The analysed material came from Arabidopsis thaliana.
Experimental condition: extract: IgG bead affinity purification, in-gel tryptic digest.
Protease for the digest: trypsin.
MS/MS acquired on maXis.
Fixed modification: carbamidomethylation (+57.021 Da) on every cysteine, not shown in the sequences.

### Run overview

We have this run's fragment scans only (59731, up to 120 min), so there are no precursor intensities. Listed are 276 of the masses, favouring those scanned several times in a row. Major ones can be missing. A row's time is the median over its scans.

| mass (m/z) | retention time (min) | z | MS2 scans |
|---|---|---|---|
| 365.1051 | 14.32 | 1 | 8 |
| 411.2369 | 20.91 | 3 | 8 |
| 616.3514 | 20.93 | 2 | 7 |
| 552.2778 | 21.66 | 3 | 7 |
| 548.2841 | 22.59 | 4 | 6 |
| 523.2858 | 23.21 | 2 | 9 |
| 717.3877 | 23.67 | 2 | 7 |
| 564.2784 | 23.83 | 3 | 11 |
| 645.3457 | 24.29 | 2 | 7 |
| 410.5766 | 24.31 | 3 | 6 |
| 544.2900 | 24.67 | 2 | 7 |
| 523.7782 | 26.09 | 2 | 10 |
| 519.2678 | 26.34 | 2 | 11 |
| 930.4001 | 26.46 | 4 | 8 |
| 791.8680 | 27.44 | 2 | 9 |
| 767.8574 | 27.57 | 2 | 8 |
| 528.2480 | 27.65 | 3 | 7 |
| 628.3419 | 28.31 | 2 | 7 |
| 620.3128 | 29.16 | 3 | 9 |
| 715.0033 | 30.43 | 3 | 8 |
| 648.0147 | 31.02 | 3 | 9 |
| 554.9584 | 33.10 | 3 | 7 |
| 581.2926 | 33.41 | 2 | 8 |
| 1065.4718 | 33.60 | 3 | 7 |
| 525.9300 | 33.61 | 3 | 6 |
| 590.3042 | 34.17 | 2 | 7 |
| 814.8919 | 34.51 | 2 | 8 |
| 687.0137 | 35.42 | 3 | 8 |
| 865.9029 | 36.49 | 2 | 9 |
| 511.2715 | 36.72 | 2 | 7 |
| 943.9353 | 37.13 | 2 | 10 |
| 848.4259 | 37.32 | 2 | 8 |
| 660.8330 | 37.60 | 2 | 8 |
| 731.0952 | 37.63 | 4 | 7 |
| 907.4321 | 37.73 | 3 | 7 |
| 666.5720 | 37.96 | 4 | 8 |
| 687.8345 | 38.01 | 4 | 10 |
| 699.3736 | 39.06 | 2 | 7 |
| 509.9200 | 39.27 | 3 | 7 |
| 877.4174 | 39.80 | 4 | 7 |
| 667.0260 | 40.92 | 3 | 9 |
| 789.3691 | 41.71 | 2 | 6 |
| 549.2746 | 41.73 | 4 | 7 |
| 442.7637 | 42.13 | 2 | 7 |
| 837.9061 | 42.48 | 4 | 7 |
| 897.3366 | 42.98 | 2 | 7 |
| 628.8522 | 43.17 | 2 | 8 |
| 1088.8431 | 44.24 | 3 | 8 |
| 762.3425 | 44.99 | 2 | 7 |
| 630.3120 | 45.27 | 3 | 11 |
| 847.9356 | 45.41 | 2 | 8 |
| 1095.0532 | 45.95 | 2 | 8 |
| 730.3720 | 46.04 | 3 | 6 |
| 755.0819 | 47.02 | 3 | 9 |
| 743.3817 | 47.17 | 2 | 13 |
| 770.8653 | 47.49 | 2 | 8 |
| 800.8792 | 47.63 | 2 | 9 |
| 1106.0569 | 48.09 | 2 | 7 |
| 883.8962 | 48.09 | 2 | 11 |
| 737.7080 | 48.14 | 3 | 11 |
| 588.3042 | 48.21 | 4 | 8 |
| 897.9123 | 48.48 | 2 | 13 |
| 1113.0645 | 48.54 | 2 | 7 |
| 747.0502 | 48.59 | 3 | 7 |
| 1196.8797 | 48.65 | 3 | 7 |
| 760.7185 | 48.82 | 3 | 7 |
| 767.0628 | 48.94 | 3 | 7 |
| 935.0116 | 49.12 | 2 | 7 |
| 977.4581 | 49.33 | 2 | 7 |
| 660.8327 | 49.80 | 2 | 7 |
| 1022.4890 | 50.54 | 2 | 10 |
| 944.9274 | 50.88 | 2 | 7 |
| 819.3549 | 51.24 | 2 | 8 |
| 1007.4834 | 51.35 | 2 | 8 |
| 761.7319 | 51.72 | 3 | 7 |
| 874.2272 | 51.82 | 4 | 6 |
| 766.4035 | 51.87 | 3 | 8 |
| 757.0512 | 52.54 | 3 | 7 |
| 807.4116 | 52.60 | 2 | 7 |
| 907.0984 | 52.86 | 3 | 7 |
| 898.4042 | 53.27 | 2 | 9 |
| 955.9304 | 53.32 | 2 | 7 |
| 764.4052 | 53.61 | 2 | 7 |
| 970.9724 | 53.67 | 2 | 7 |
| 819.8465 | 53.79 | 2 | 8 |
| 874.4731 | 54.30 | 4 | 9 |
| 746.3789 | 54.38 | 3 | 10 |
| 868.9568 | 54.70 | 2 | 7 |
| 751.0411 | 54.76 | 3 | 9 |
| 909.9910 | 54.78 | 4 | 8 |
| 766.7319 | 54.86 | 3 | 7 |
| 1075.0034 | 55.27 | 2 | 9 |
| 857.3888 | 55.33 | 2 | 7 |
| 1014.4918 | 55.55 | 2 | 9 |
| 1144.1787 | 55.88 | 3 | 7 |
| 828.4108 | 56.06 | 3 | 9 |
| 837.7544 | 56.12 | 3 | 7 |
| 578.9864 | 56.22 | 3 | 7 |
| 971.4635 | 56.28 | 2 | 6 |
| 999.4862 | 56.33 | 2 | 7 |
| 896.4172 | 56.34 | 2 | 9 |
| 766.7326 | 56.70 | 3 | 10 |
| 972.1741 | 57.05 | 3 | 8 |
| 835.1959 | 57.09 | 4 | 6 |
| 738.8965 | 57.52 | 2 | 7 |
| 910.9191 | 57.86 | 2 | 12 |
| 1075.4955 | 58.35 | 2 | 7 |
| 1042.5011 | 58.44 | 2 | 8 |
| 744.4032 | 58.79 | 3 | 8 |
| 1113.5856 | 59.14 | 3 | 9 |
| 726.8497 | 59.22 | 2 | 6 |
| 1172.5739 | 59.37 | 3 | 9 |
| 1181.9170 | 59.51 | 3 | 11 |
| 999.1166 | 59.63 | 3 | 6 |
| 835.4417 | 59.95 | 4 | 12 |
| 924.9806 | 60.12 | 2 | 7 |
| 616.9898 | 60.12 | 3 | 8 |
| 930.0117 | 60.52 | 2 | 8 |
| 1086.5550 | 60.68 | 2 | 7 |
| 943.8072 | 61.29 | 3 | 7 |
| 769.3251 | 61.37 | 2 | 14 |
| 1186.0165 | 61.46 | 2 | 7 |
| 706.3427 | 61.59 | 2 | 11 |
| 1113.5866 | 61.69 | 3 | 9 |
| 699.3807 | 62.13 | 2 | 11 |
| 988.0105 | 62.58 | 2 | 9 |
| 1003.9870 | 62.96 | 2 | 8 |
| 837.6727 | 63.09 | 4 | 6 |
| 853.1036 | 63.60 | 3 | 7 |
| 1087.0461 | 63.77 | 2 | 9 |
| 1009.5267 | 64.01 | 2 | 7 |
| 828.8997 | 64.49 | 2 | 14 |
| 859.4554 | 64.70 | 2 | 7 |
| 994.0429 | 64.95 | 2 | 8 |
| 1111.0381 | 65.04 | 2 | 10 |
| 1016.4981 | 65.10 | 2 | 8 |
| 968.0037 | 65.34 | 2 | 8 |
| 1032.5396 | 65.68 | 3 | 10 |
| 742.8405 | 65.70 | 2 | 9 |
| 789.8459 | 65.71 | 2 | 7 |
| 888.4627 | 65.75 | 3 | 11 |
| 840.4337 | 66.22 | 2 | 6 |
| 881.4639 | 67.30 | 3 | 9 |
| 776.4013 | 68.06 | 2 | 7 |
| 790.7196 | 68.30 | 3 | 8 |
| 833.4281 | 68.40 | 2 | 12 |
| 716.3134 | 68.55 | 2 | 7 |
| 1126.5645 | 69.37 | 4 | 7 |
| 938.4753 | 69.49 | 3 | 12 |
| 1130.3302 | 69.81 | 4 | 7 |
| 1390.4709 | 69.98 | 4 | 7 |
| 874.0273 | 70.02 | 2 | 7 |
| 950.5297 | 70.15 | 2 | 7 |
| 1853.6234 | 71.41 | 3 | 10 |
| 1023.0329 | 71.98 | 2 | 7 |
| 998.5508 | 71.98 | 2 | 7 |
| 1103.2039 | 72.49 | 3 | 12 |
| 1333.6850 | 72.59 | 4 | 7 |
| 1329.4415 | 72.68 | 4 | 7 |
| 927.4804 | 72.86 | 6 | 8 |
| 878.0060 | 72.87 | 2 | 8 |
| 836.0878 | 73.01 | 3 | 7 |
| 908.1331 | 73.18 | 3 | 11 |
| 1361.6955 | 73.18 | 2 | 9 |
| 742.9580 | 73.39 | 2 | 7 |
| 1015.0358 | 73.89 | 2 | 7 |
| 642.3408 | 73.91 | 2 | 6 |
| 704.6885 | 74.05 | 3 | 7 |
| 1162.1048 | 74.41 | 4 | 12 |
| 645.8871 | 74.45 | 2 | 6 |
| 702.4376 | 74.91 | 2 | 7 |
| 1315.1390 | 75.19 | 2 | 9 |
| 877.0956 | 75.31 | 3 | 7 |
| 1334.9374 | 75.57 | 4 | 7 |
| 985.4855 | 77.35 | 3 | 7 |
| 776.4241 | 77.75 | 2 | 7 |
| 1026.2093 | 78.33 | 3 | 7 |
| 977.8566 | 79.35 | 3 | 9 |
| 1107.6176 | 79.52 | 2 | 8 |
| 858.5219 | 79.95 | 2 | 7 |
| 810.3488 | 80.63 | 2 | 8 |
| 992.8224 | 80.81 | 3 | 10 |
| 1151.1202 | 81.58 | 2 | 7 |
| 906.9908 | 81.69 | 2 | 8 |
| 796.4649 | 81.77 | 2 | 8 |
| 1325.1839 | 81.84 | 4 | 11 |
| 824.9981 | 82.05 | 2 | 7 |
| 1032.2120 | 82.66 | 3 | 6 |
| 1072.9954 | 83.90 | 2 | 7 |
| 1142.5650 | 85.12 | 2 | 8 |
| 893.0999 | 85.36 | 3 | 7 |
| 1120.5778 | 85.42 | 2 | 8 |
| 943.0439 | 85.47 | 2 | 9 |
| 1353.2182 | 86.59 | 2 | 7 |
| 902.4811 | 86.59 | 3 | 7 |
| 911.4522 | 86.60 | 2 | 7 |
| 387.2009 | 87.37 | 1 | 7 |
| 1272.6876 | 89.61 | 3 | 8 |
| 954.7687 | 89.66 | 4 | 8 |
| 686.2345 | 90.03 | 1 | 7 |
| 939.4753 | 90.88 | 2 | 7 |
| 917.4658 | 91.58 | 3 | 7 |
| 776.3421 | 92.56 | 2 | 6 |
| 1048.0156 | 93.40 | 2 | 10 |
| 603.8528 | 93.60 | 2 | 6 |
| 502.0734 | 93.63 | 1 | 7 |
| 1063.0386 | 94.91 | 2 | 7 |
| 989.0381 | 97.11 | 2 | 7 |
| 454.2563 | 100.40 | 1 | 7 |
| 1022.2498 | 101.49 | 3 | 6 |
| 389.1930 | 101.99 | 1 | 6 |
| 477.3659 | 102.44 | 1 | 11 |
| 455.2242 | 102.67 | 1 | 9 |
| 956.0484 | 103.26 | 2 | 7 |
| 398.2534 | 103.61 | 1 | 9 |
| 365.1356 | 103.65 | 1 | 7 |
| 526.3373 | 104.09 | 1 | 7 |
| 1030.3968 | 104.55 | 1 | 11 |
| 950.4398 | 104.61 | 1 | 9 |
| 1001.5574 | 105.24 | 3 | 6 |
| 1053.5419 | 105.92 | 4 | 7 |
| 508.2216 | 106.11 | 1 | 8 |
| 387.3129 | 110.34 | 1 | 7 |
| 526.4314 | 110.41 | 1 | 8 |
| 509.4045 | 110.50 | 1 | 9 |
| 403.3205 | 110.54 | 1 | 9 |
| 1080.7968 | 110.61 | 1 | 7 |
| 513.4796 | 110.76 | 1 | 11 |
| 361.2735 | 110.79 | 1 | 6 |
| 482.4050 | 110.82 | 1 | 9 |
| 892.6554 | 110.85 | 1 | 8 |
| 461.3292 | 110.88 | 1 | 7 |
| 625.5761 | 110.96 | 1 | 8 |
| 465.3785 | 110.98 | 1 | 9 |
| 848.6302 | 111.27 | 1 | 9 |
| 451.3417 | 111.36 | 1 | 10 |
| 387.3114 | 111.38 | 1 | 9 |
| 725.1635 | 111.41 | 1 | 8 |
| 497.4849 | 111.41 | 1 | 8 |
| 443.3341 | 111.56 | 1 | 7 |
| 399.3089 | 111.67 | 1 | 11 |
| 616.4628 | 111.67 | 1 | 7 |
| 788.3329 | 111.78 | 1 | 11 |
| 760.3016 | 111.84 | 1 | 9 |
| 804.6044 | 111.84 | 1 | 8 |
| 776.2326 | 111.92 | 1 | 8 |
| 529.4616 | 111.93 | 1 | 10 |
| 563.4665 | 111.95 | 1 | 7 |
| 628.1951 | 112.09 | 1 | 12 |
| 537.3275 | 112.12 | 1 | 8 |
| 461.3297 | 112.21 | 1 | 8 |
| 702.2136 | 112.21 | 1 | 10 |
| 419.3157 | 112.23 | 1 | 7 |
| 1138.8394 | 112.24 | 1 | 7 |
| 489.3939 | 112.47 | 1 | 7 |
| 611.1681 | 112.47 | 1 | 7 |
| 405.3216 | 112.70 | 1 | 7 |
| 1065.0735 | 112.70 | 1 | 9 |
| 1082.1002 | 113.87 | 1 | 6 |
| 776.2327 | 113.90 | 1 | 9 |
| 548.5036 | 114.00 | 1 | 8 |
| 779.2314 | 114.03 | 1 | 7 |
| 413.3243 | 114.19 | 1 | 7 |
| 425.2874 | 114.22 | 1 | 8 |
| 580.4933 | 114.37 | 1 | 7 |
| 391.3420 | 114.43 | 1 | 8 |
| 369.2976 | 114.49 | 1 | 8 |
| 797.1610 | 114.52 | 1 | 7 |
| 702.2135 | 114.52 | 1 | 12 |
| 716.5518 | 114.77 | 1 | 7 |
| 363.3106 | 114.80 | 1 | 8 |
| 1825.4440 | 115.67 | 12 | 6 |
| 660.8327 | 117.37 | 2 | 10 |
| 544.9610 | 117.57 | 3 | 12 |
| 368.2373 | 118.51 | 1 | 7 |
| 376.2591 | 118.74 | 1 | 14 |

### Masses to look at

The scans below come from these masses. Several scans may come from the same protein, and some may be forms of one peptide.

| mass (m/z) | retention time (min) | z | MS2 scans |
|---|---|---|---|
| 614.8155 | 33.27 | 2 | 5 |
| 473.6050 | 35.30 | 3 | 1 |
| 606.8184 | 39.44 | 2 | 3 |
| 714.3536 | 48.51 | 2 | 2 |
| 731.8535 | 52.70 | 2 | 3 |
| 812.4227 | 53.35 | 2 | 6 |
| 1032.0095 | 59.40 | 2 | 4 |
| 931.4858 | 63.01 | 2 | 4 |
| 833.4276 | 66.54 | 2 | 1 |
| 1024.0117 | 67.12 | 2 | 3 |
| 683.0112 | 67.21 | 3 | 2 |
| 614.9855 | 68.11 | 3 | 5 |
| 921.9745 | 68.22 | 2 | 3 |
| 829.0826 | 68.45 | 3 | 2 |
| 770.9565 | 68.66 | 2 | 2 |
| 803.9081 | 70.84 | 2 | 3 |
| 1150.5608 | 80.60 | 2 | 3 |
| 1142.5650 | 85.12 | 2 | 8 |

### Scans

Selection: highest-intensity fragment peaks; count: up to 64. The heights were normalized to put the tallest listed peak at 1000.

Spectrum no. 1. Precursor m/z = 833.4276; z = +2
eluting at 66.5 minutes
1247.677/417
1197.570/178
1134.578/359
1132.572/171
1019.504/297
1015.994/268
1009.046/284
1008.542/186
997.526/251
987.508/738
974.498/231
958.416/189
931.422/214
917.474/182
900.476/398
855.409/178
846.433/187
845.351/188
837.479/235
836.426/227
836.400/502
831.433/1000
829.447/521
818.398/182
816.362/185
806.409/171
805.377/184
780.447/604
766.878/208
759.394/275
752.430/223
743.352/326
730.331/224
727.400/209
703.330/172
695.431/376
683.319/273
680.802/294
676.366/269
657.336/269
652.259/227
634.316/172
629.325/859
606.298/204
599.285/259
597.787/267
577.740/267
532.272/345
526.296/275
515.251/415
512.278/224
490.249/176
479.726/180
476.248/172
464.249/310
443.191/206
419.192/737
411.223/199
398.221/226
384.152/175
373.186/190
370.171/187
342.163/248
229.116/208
Peak annotations: 629.325: y5; 829.447: y7 +TV; 900.476: y8 +A; 987.508: y9 +S; 1247.677: y11 +LF; 419.192: b3 +[Acetyl]-QTF; 532.272: b4 +L; 1134.578: b10; 515.251: b4-17; 1019.504: b9-18
Matches: {"[Acetyl]-QTFLFSATVPEEVR": "90%"}
From: DEAD-box ATP-dependent RNA helicase 26 (RH26, Q9FNM7) (or a close relative)

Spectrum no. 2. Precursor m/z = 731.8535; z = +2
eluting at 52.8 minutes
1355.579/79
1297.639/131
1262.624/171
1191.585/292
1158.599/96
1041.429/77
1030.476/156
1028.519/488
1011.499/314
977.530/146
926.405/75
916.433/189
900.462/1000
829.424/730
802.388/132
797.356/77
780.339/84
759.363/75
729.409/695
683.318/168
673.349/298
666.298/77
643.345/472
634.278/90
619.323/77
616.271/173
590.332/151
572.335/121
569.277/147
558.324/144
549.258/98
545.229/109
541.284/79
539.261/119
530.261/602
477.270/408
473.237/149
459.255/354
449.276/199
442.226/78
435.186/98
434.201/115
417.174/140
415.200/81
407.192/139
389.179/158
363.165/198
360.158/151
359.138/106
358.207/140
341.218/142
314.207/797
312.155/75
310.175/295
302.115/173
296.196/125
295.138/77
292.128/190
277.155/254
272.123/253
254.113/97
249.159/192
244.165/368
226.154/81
Peak annotations: 310.175: y2 +YK; 473.237: y3 +Y; 530.261: y4 +G; 643.345: y5 +L; 829.424: y6 +W; 900.462: y7 +A; 1028.519: y8 +Q; 1191.585: y9 +Y; 1262.624: y10 +A; 272.123: b3 +EAA; 435.186: b4 +Y; 634.278: b6 +QA; 442.226: y7-17(2+); 1011.499: y8-17; 254.113: b3-18; 417.174: b4-18; 545.229: b5-18; 616.271: b6-18; 407.192: a4; 292.128: YQ internal; 363.165: AYQ internal; 434.201: AAYQ internal
Matches: {"EAAYQAWLGYYK": "99%"}
From: DEAD-box ATP-dependent RNA helicase 26 (RH26, Q9FNM7) (or a close relative)

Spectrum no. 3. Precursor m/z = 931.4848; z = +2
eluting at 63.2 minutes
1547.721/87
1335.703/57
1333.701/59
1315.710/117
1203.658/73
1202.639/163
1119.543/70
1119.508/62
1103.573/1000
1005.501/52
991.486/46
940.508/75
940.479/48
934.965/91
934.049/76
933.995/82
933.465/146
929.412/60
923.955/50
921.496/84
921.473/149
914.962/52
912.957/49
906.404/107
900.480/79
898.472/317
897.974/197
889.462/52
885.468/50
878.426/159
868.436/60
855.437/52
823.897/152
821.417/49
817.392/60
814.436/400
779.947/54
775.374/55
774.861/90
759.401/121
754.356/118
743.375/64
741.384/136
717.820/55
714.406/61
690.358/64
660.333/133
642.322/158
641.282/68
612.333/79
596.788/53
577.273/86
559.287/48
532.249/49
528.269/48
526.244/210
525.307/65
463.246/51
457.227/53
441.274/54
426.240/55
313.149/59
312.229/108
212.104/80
Peak annotations: 526.244: y4; 754.356: y6 +LD; 717.820: y12(2+); 1547.721: y13 +L; 823.897: y14(2+) +V; 312.229: b3 +VLV; 1333.701: b12; 577.273: y5-64; 690.358: y6-64; 897.974: precursor-64(2+); 898.472: precursor-64(2+)+i
Matches: {"VLVLDEADHLLDM[Oxidation]GFR picked at isotope +3": "85%", "FSPNTLVPTIVSASWDK": "5%"}
The fragments do not clearly separate these candidates.
From: DEAD-box ATP-dependent RNA helicase 26 (RH26, Q9FNM7) (or a close relative)

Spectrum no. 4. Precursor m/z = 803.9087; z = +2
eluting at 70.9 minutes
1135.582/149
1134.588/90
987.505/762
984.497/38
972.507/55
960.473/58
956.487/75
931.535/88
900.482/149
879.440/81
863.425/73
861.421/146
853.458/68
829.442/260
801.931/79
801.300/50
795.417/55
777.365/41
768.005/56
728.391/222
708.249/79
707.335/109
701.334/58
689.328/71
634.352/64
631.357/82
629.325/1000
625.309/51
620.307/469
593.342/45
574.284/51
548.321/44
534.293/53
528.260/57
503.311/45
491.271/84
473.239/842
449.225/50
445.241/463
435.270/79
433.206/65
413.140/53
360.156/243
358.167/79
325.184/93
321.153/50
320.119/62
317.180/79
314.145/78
Relative to scan 1, this peptide measures about 59.04 Da lighter. The peaks in common include scan 1's y5, y7, y8 and y9. Moved by the same mass: that scan's b3 to 360.156, b4 to 473.239.
Peak annotations: 629.325: y5; 728.391: y6 +V; 829.442: y7 +T; 900.482: y8 +A; 987.505: y9 +S; 1134.588: y10 +F; 360.156: b3 +[Gln->pyro-Glu]-QTF; 473.239: b4 +L; 620.307: b5 +F; 707.335: b6 +S; 879.440: b8 +AT; 689.328: b6-18; 861.421: b8-18; 960.473: b9-18; 445.241: a4
Matches: {"[Gln->pyro-Glu]-QTFLFSATVPEEVR": "99%"}
From: DEAD-box ATP-dependent RNA helicase 26 (RH26, Q9FNM7) (or a close relative)

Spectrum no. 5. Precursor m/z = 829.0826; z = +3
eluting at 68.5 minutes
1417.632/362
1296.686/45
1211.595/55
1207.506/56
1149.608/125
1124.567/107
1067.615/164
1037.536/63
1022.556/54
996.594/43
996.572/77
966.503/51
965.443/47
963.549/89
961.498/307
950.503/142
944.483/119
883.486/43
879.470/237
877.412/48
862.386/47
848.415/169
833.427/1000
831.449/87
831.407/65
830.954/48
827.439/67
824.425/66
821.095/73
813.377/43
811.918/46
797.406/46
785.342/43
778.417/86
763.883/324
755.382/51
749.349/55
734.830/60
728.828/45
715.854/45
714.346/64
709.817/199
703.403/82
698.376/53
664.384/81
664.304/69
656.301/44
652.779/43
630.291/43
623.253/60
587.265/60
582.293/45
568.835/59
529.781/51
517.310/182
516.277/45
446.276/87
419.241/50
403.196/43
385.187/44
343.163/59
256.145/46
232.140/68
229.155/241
Peak annotations: 714.346: y6; 877.412: y7 +Y; 709.817: y11(2+); 883.486: b9; 996.572: b10 +L; 1067.615: b11 +A; 229.155: y2-17; 652.779: y10-17(2+)
Matches: {"GKEGEGVLLLAPWEEYFM[Oxidation]SSVK": "60%"}
From: DEAD-box ATP-dependent RNA helicase 26 (RH26, Q9FNM7), if the peptide is right

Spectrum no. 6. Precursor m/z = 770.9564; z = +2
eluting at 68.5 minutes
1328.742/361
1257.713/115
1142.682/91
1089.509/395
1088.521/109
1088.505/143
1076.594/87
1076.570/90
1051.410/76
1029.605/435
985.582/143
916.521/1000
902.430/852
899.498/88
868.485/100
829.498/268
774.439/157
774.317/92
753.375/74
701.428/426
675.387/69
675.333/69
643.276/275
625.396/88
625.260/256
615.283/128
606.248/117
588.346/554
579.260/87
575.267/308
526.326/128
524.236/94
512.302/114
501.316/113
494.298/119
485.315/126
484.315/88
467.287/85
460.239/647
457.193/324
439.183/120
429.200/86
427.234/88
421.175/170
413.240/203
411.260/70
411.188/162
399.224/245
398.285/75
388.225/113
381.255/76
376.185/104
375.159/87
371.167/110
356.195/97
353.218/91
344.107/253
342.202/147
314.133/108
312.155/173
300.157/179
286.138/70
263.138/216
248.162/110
Peak annotations: 388.225: y3 +NVR; 501.316: y4 +L; 588.346: y5 +S; 701.428: y6 +L; 829.498: y7 +Q; 916.521: y8 +S; 1029.605: y9 +L; 1142.682: y10 +L; 1257.713: y11 +D; 1328.742: y12 +A; 399.224: b4; 512.302: b5 +L; 625.396: b6 +L; 899.498: y8-17; 494.298: b5-18; 484.315: a5; 286.138: VAD internal; 300.157: ADL internal; 342.202: DLL internal; 413.240: ADLL internal
Matches: {"LVADLLSQLSLNVR": "99%"}
From: DEAD-box ATP-dependent RNA helicase 26 (RH26, Q9FNM7)

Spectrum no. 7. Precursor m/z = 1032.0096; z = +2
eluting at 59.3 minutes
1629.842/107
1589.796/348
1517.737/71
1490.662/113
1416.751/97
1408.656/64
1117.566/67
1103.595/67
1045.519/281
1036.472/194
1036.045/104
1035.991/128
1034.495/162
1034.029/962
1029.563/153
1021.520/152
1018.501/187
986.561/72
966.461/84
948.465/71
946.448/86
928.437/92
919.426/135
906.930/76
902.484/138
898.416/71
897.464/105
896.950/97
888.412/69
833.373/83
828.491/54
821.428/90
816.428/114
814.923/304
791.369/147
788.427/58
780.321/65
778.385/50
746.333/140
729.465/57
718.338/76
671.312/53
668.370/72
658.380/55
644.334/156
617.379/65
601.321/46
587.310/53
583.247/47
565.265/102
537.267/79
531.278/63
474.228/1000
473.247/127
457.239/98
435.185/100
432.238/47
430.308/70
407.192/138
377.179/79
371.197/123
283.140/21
Peak annotations: 377.179: y3 +SDR; 474.228: y4 +P; 587.310: y5 +L; 644.334: y6 +G; 791.369: y7 +M[Oxidation]; 919.426: y8 +Q; 1018.501: y9 +V; 1117.566: y10 +V; 1416.751: y13 +VSL; 814.923: y15(2+) +PD; 435.185: b4; 746.333: b7 +PDV; 833.373: b8 +S; 946.448: b9 +L; 1045.519: b10 +V; 1589.796: b15; 928.437: b9-18; 407.192: a4; 718.338: a7
Matches: {"GVDYPDVSLVVQM[Oxidation]GLPSDR": "99%"}
From: DEAD-box ATP-dependent RNA helicase 26 (RH26, Q9FNM7) (or a close relative)

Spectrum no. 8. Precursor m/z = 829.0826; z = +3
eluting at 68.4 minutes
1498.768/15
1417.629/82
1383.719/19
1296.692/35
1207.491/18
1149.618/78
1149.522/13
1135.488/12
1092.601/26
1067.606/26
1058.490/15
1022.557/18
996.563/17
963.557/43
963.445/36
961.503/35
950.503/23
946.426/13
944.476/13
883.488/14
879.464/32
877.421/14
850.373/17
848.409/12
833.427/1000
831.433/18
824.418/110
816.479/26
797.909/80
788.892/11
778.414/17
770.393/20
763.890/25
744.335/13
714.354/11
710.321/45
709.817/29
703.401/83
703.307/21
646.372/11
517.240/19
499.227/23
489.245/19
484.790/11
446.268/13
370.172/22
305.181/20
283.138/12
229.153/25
Peak annotations: 714.354: y6; 877.421: y7 +Y; 1135.488: y9 +EE; 709.817: y11(2+) +PW; 770.393: b8; 883.488: b9 +L; 996.563: b10 +L; 1067.606: b11 +A; 229.153: y2-17; 710.321: y11(2+)+i
Matches: {"GKEGEGVLLLAPWEEYFM[Oxidation]SSVK": "90%"}
From: DEAD-box ATP-dependent RNA helicase 26 (RH26, Q9FNM7)

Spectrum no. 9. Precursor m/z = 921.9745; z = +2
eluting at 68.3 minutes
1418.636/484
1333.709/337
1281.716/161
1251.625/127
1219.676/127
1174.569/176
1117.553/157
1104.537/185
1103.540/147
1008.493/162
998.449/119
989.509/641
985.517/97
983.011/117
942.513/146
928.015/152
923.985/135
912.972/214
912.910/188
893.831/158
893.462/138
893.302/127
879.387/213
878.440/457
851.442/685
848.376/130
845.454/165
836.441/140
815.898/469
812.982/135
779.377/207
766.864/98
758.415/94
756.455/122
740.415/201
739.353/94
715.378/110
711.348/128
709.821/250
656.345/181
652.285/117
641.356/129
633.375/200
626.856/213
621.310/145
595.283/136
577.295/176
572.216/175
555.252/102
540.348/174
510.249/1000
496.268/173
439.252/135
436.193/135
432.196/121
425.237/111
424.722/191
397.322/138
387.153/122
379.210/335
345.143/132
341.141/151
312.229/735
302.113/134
Peak annotations: 379.210: y3 +GFR; 510.249: y4 +M; 851.442: y7 +LLD; 1103.540: y9 +DH; 1174.569: y10 +A; 1418.636: y12 +DE; 709.821: y12(2+); 815.898: y14(2+) +VL; 312.229: b3 +VLV; 740.415: b7; 1333.709: b12; 912.972: precursor-18(2+); 1104.537: y9+i
Matches: {"VLVLDEADHLLDMGFR": "99%"}
From: DEAD-box ATP-dependent RNA helicase 26 (RH26, Q9FNM7) (or a close relative)

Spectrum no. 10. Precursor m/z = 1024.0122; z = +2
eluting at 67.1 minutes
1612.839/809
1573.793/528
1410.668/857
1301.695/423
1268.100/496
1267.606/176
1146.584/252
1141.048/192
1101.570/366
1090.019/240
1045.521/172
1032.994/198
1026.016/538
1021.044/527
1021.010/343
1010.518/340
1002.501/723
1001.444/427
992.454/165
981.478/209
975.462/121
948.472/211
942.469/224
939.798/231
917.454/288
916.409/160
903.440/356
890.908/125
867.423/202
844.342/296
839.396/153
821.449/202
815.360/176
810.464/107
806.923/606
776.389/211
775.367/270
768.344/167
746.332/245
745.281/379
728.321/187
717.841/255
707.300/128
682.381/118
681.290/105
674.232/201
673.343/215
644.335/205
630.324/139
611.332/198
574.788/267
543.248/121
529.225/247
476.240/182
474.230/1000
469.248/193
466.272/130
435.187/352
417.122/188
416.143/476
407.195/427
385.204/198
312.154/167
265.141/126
Compared with scan 7, this peptide measures about 15.99 Da lighter. Shared peaks include scan 7's b4, b7, b10, y4 and y6. Moved by the same mass: scan 7's b15 to 1573.793, y7 to 775.367, y8 to 903.440, y9 to 1002.501, y10 to 1101.570.
Peak annotations: 474.230: y4; 644.335: y6 +GL; 775.367: y7 +M; 903.440: y8 +Q; 1002.501: y9 +V; 1101.570: y10 +V; 1301.695: y12 +SL; 1612.839: y15 +PDV; 806.923: y15(2+); 435.187: b4; 746.332: b7 +PDV; 1045.521: b10 +SLV; 1573.793: b15; 728.321: b7-18; 815.360: b8-18; 407.195: a4; 312.154: PDV internal
Matches: {"GVDYPDVSLVVQMGLPSDR": "90%"}
From: DEAD-box ATP-dependent RNA helicase 26 (RH26, Q9FNM7) (or a close relative)

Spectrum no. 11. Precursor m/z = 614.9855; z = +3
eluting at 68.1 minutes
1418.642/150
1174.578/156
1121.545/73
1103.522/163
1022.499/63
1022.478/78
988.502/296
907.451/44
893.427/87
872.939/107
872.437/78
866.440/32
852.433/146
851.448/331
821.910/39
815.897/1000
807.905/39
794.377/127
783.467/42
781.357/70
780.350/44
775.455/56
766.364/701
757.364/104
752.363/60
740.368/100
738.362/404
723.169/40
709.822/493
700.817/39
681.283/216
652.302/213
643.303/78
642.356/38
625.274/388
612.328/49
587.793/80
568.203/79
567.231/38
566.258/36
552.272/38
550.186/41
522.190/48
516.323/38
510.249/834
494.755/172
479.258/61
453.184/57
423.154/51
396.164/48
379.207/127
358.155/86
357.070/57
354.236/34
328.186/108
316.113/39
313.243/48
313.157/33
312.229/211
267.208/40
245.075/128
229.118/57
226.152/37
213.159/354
The same neutral mass as scan 9, at another charge and at about the same time. The peaks in common include scan 9's y3, y4, y7, y9, y10, y12, y12(2+) and y14(2+).
Peak annotations: 379.207: y3 +GFR; 510.249: y4 +M; 625.274: y5 +D; 738.362: y6 +L; 851.448: y7 +L; 988.502: y8 +H; 494.755: y8(2+); 1103.522: y9 +D; 552.272: y9(2+); 1174.578: y10 +A; 587.793: y10(2+); 652.302: y11(2+) +E; 1418.642: y12 +D; 709.822: y12(2+); 766.364: y13(2+) +L; 815.897: y14(2+) +V; 872.437: y15(2+) +L; 213.159: b2 +VL; 312.229: b3 +V; 643.303: y11-18(2+); 700.817: y12-18(2+); 757.364: y13-18(2+); 229.118: LD internal; 245.075: DE internal; 316.113: DEA internal; 328.186: VLD internal; 479.258: DHLL internal; 872.939: y15(2+)+i
Matches: {"VLVLDEADHLLDMGFR": "99%"}
From: DEAD-box ATP-dependent RNA helicase 26 (RH26, Q9FNM7) (or a close relative)

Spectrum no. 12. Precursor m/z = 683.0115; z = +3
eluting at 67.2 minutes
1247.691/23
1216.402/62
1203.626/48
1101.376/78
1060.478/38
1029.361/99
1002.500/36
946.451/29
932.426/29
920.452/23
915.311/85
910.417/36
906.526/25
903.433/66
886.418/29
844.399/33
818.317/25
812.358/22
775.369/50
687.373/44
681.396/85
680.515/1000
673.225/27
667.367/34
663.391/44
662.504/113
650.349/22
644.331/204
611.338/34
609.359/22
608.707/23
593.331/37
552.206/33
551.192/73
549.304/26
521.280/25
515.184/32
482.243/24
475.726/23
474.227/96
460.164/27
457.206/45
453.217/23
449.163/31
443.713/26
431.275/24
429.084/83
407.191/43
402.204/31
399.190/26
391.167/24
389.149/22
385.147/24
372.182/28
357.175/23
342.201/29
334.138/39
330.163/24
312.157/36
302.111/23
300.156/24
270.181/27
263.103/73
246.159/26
Same neutral mass as scan 10, at another charge and at about the same time. Recurring here: scan 10's y4, y6, y7, y8 and y9.
Peak annotations: 474.227: y4; 644.331: y6 +GL; 775.369: y7 +M; 903.433: y8 +Q; 1002.500: y9 +V; 946.451: b9; 457.206: y4-17; 886.418: y8-17; 443.713: y8-17(2+)
Matches: {"GVDYPDVSLVVQMGLPSDR": "90%"}
From: DEAD-box ATP-dependent RNA helicase 26 (RH26, Q9FNM7) (or a close relative)

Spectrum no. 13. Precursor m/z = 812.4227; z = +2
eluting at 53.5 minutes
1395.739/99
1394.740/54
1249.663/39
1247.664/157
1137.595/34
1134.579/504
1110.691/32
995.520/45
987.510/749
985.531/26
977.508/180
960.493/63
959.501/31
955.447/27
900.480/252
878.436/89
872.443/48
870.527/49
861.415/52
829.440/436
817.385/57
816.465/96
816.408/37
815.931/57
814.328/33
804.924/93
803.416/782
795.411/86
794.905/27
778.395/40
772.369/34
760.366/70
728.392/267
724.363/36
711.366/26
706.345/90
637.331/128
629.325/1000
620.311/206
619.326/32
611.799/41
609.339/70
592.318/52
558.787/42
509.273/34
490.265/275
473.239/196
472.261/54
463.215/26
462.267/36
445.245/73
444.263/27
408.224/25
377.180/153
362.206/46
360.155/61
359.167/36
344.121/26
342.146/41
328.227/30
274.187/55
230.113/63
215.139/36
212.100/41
Compared with scan 4, this peptide measures about 17.03 Da heavier. Shared peaks include scan 4's y5, y6, y7, y8, y9 and y10. Moved by the same mass: scan 4's b3 to 377.180, b4 to 490.265, b5 to 637.331, b6 to 724.363.
Peak annotations: 274.187: y2 +VR; 629.325: y5 +PEE; 728.392: y6 +V; 829.440: y7 +T; 900.480: y8 +A; 987.510: y9 +S; 1134.579: y10 +F; 1247.664: y11 +L; 1394.740: y12 +F; 230.113: b2 +QT; 377.180: b3 +F; 490.265: b4 +L; 637.331: b5 +F; 724.363: b6 +S; 995.520: b9 +ATV; 711.366: y6-17; 558.787: y10-18(2+); 212.100: b2-18; 359.167: b3-18; 360.155: b3-17; 473.239: b4-17; 619.326: b5-18; 620.311: b5-17; 878.436: b8-18; 977.508: b9-18; 609.339: a5; 803.416: precursor-18(2+); 362.206: TFL internal; 509.273: TFLF internal
Matches: {"QTFLFSATVPEEVR": "99%"}
From: DEAD-box ATP-dependent RNA helicase 26 (RH26, Q9FNM7) (or a close relative)

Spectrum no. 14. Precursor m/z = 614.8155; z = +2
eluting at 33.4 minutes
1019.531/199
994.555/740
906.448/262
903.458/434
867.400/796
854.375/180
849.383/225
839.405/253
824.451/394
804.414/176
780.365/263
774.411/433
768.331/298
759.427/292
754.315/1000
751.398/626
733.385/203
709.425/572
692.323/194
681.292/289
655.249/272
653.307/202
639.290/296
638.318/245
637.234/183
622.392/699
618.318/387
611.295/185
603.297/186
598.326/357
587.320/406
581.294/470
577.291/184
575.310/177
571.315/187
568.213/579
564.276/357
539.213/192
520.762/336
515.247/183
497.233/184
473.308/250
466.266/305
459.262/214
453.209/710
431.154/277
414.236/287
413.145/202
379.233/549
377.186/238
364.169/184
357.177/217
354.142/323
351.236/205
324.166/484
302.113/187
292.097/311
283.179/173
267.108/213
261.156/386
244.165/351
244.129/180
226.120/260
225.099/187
Peak annotations: 244.165: y2 +PK; 622.392: y6; 709.425: y7 +S; 824.451: y8 +D; 994.555: y10 +GL; 292.097: b3 +SM[Oxidation]G; 854.375: b9-18
Matches: {"SM[Oxidation]GLDSPPAIPK": "99%"}
From: DEAD-box ATP-dependent RNA helicase 26 (RH26, Q9FNM7)

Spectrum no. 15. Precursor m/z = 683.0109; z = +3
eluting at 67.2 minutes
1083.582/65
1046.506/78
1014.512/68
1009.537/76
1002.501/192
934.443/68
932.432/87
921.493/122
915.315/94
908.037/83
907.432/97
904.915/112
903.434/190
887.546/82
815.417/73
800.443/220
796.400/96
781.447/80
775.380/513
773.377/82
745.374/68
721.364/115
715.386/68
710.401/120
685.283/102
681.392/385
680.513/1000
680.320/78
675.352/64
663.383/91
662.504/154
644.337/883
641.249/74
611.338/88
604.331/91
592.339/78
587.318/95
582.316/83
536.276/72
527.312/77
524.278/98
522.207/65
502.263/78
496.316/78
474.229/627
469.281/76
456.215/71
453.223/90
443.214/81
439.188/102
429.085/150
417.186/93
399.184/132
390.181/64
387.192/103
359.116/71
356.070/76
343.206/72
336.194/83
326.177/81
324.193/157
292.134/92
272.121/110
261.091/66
The same neutral mass as scan 10, in a different charge state and at about the same time. Shared peaks include scan 10's y4, y6, y7, y8 and y9.
Peak annotations: 474.229: y4; 587.318: y5 +L; 644.337: y6 +G; 775.380: y7 +M; 903.434: y8 +Q; 1002.501: y9 +V; 272.121: b3 +GVD; 456.215: y4-18; 443.214: y8-18(2+); 1083.582: y10-18; 399.184: PDVS internal; 611.338: PDVSLV internal
Matches: {"GVDYPDVSLVVQMGLPSDR": "90%"}
From: DEAD-box ATP-dependent RNA helicase 26 (RH26, Q9FNM7) (or a close relative)

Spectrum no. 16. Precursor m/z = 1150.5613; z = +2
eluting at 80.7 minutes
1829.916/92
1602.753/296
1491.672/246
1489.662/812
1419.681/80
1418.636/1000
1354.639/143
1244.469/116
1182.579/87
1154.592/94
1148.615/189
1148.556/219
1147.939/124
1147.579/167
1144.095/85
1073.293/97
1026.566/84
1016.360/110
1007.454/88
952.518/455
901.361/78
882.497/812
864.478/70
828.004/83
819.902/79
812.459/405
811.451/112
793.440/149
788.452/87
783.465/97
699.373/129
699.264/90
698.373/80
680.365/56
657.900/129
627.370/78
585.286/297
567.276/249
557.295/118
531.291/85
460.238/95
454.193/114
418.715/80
Compared with scan 8, this peptide measures about 185.12 Da lighter. Moved by the same mass: scan 8's b8 to 585.286 (b6 here), b9 to 698.373 (b7 here), b10 to 811.451 (b8 here), b11 to 882.497 (b9 here).
Peak annotations: 567.276: y5; 1418.636: y11; 1489.662: y12 +A; 1602.753: y13 +L; 585.286: b6; 698.373: b7 +L; 811.451: b8 +L; 882.497: b9 +A; 1354.639: y11-64; 454.193: b5-18; 680.365: b7-18; 793.440: b8-18; 864.478: b9-18; 557.295: a6; 783.465: a8
Matches: {"EGEGVLLLAPWEEYFM[Oxidation]SSVK": "90%"}
From: DEAD-box ATP-dependent RNA helicase 26 (RH26, Q9FNM7)

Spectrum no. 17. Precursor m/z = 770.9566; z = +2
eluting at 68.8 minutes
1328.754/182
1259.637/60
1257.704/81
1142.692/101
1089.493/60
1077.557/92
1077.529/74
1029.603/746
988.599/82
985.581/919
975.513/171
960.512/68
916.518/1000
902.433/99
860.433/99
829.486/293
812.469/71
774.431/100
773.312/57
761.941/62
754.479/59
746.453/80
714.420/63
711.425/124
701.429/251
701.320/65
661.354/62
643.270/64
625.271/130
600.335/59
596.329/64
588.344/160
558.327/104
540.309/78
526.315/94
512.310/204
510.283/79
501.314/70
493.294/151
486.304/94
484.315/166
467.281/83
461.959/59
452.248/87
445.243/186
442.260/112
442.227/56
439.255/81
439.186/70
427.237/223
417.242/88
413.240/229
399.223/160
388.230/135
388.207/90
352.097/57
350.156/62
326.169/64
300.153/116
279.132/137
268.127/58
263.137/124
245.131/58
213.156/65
The same precursor as scan 6 and at about the same time. The peaks in common include scan 6's y5, y6, y7, y8, y9, y10, y11 and y12.
Peak annotations: 388.230: y3 +NVR; 501.314: y4 +L; 588.344: y5 +S; 701.429: y6 +L; 829.486: y7 +Q; 916.518: y8 +S; 1029.603: y9 +L; 1142.692: y10 +L; 1257.704: y11 +D; 1328.754: y12 +A; 714.420: y13(2+) +V; 213.156: b2 +LV; 399.223: b4 +AD; 512.310: b5 +L; 812.469: y7-17; 484.315: a5; 761.941: precursor-18(2+); 300.153: ADL internal; 413.240: ADLL internal
Matches: {"LVADLLSQLSLNVR": "99%"}
From: DEAD-box ATP-dependent RNA helicase 26 (RH26, Q9FNM7)

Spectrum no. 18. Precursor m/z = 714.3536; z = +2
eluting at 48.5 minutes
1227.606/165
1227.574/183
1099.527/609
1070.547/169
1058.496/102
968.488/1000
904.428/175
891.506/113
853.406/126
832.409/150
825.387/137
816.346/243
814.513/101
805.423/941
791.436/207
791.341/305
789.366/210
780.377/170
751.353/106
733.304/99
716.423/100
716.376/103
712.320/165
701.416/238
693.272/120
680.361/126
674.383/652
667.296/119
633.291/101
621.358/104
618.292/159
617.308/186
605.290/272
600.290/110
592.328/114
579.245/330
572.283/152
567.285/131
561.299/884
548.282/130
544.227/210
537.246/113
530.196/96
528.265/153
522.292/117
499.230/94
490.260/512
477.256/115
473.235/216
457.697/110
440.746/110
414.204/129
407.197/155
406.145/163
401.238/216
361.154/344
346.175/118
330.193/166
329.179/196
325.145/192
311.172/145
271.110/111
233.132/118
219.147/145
Peak annotations: 490.260: y4; 561.299: y5 +A; 674.383: y6 +I; 805.423: y7 +M; 968.488: y8 +Y; 1099.527: y9 +M; 1227.574: y10 +Q; 329.179: b3 +VTQ; 473.235: y4-17; 605.290: y10-18(2+); 311.172: b3-18; 361.154: TQM internal
Matches: {"VTQMYMIASLDR": "99%"}
From: DEAD-box ATP-dependent RNA helicase 26 (RH26, Q9FNM7)

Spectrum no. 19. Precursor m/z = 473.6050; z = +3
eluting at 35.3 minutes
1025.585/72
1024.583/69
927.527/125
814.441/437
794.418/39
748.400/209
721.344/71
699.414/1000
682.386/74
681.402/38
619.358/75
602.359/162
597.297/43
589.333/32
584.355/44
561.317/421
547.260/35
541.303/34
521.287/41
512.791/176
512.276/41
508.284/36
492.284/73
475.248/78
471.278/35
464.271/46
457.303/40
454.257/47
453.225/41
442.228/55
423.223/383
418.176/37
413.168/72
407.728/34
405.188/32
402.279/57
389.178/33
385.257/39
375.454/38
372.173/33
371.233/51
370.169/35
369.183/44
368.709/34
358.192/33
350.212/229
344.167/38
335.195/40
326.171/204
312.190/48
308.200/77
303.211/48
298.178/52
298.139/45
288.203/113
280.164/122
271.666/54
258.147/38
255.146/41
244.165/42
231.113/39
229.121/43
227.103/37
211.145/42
Peak annotations: 303.211: y2 +KR; 402.279: y3 +V; 602.359: y5 +EA; 699.414: y6 +P; 350.212: y6(2+); 814.441: y7 +D; 407.728: y7(2+); 927.527: y8 +I; 464.271: y8(2+); 1024.583: y9 +P; 512.791: y9(2+); 561.317: y10(2+) +P; 298.178: b3 +SPL; 492.284: b5 +PP; 385.257: y3-17; 584.355: y5-18; 681.402: y6-18; 682.386: y6-17; 280.164: b3-18; 211.145: PL internal; 227.103: PE internal; 298.139: PEA internal; 308.200: PLP internal; 326.171: PID internal; 413.168: DPEA internal; 423.223: PPID internal; 1025.585: y9+i
Matches: {"SPLPPIDPEAVKR": "99%"}
From: DEAD-box ATP-dependent RNA helicase 26 (RH26, Q9FNM7)

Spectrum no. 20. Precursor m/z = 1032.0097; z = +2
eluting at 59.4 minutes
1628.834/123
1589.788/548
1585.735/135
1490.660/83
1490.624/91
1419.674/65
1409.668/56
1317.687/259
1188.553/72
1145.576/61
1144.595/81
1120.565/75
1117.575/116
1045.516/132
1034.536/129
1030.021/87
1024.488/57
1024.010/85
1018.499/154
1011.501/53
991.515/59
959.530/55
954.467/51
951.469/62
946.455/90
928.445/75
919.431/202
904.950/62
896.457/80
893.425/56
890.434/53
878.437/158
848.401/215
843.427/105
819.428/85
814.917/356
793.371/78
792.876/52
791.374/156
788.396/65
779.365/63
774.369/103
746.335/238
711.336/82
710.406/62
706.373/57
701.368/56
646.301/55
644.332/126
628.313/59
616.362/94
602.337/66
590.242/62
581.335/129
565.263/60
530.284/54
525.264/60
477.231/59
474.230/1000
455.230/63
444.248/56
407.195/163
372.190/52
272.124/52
The same precursor as scan 7 and at about the same time. The peaks in common include scan 7's b15, y4, y6, y7, y8, y9, y10 and y15(2+).
Peak annotations: 474.230: y4; 644.332: y6 +GL; 791.374: y7 +M[Oxidation]; 919.431: y8 +Q; 1018.499: y9 +V; 1117.575: y10 +V; 1317.687: y12 +SL; 1628.834: y15 +PDV; 814.917: y15(2+); 896.457: y16(2+) +Y; 272.124: b3 +GVD; 746.335: b7; 946.455: b9 +SL; 1045.516: b10 +V; 1144.595: b11 +V; 1419.674: b13 +QM[Oxidation]; 1589.788: b15 +GL; 928.445: b9-18
Matches: {"GVDYPDVSLVVQM[Oxidation]GLPSDR": "99%"}
From: DEAD-box ATP-dependent RNA helicase 26 (RH26, Q9FNM7) (or a close relative)

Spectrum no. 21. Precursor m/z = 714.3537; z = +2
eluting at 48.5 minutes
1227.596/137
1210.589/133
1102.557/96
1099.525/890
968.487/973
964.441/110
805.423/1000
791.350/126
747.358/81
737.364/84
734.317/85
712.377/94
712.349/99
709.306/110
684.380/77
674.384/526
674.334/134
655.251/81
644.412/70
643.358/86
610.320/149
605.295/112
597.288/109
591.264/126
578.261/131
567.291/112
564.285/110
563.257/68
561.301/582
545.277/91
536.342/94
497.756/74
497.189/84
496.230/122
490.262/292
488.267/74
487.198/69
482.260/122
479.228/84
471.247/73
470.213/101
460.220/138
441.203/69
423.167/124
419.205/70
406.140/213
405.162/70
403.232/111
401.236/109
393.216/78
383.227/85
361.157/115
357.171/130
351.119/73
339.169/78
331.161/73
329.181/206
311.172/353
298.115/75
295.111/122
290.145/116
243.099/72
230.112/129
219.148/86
Same precursor as scan 18 and at about the same time. Recurring here: that scan's b3, y4, y5, y6, y7, y8, y9 and y10.
Peak annotations: 290.145: y2 +DR; 403.232: y3 +L; 490.262: y4 +S; 561.301: y5 +A; 674.384: y6 +I; 805.423: y7 +M; 968.487: y8 +Y; 1099.525: y9 +M; 1227.596: y10 +Q; 329.181: b3 +VTQ; 460.220: b4 +M; 605.295: y10-18(2+); 311.172: b3-18; 230.112: TQ internal; 295.111: MY internal; 361.157: TQM internal; 423.167: QMY internal
Matches: {"VTQMYMIASLDR": "99%"}
From: DEAD-box ATP-dependent RNA helicase 26 (RH26, Q9FNM7)

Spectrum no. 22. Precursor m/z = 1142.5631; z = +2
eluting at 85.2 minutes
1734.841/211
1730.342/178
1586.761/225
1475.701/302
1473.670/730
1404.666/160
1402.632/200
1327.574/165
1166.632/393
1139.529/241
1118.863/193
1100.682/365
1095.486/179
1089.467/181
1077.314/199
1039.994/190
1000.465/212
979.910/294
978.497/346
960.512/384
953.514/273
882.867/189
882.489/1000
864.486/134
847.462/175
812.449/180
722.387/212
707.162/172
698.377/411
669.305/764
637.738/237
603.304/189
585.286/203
Relative to scan 16, the neutral mass is about 16.00 Da lighter. Shared peaks include scan 16's b6, b7 and b9. Moved by the same mass: that scan's y11 to 1402.632, y12 to 1473.670.
Peak annotations: 1402.632: y11; 1473.670: y12 +A; 585.286: b6; 698.377: b7 +L; 882.489: b9 +LA; 1586.761: b14; 864.486: b9-18
Matches: {"EGEGVLLLAPWEEYFMSSVK": "90%"}
From: DEAD-box ATP-dependent RNA helicase 26 (RH26, Q9FNM7)

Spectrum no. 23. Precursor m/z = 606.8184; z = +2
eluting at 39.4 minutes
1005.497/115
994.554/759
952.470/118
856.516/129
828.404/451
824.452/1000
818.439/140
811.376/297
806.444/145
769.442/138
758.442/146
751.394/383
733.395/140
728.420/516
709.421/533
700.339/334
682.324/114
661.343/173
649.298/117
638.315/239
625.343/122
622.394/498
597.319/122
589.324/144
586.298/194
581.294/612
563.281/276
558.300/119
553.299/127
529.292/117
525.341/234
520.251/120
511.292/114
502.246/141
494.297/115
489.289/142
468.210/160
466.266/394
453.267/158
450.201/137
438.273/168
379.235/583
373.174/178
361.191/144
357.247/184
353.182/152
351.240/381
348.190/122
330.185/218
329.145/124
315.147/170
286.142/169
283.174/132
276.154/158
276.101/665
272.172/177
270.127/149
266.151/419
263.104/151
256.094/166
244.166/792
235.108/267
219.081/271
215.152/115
Compared with scan 14, the neutral mass is about 15.99 Da lighter. The peaks in common include that scan's y2, y6, y7, y8 and y10. Shifted by that mass: that scan's b3 to 276.101.
Peak annotations: 244.166: y2 +PK; 357.247: y3 +I; 525.341: y5 +PA; 622.394: y6 +P; 709.421: y7 +S; 824.452: y8 +D; 994.554: y10 +GL; 219.081: b2 +SM; 276.101: b3 +G; 806.444: y8-18; 266.151: PPA internal; 286.142: GLD internal; 353.182: SPPA internal; 373.174: GLDS internal; 379.235: PPAI internal
Matches: {"SMGLDSPPAIPK": "99%"}
From: DEAD-box ATP-dependent RNA helicase 26 (RH26, Q9FNM7)

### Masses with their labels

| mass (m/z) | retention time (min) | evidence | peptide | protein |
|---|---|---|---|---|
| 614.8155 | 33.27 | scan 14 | SM[Oxidation]GLDSPPAIPK | RH26 |
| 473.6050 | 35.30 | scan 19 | SPLPPIDPEAVKR | RH26 |
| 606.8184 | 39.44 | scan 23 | SMGLDSPPAIPK | RH26 |
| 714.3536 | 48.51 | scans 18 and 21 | VTQMYMIASLDR | RH26 |
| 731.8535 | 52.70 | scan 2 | EAAYQAWLGYYK | RH26 (or a close relative) |
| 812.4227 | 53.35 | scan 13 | QTFLFSATVPEEVR | RH26 (or a close relative) |
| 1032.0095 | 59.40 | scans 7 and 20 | GVDYPDVSLVVQM[Oxidation]GLPSDR | RH26 (or a close relative) |
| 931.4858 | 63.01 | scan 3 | VLVLDEADHLLDM[Oxidation]GFR picked at isotope +3 | RH26 (or a close relative) |
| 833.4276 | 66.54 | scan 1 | [Acetyl]-QTFLFSATVPEEVR | RH26 (or a close relative) |
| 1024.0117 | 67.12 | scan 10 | GVDYPDVSLVVQMGLPSDR | RH26 (or a close relative) |
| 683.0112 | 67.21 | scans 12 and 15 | GVDYPDVSLVVQMGLPSDR | RH26 (or a close relative) |
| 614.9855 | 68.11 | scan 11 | VLVLDEADHLLDMGFR | RH26 (or a close relative) |
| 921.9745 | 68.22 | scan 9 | VLVLDEADHLLDMGFR | RH26 (or a close relative) |
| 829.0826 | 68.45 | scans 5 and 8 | GKEGEGVLLLAPWEEYFM[Oxidation]SSVK | RH26 |
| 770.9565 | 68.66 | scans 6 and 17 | LVADLLSQLSLNVR | RH26 |
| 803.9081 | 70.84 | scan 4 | [Gln->pyro-Glu]-QTFLFSATVPEEVR | RH26 (or a close relative) |
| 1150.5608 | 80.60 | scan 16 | EGEGVLLLAPWEEYFM[Oxidation]SSVK | RH26 |
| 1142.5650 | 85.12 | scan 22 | EGEGVLLLAPWEEYFMSSVK | RH26 |

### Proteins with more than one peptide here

- Scans 1, 2, 3, 4, 6, 7, 8, 9, 10, 11, 12, 13, 14, 15, 16, 17, 18, 19, 20, 21, 22 and 23: 10 peptides of DEAD-box ATP-dependent RNA helicase 26 (RH26, Q9FNM7). These scans cover residues 540-555, 570-583, 611-622, 655-668, 703-721, 735-756, 763-775, 789-800 and 822-833 of its 850 residues. 4 of the peptides could also come from a close relative. Scan 5 may belong here too.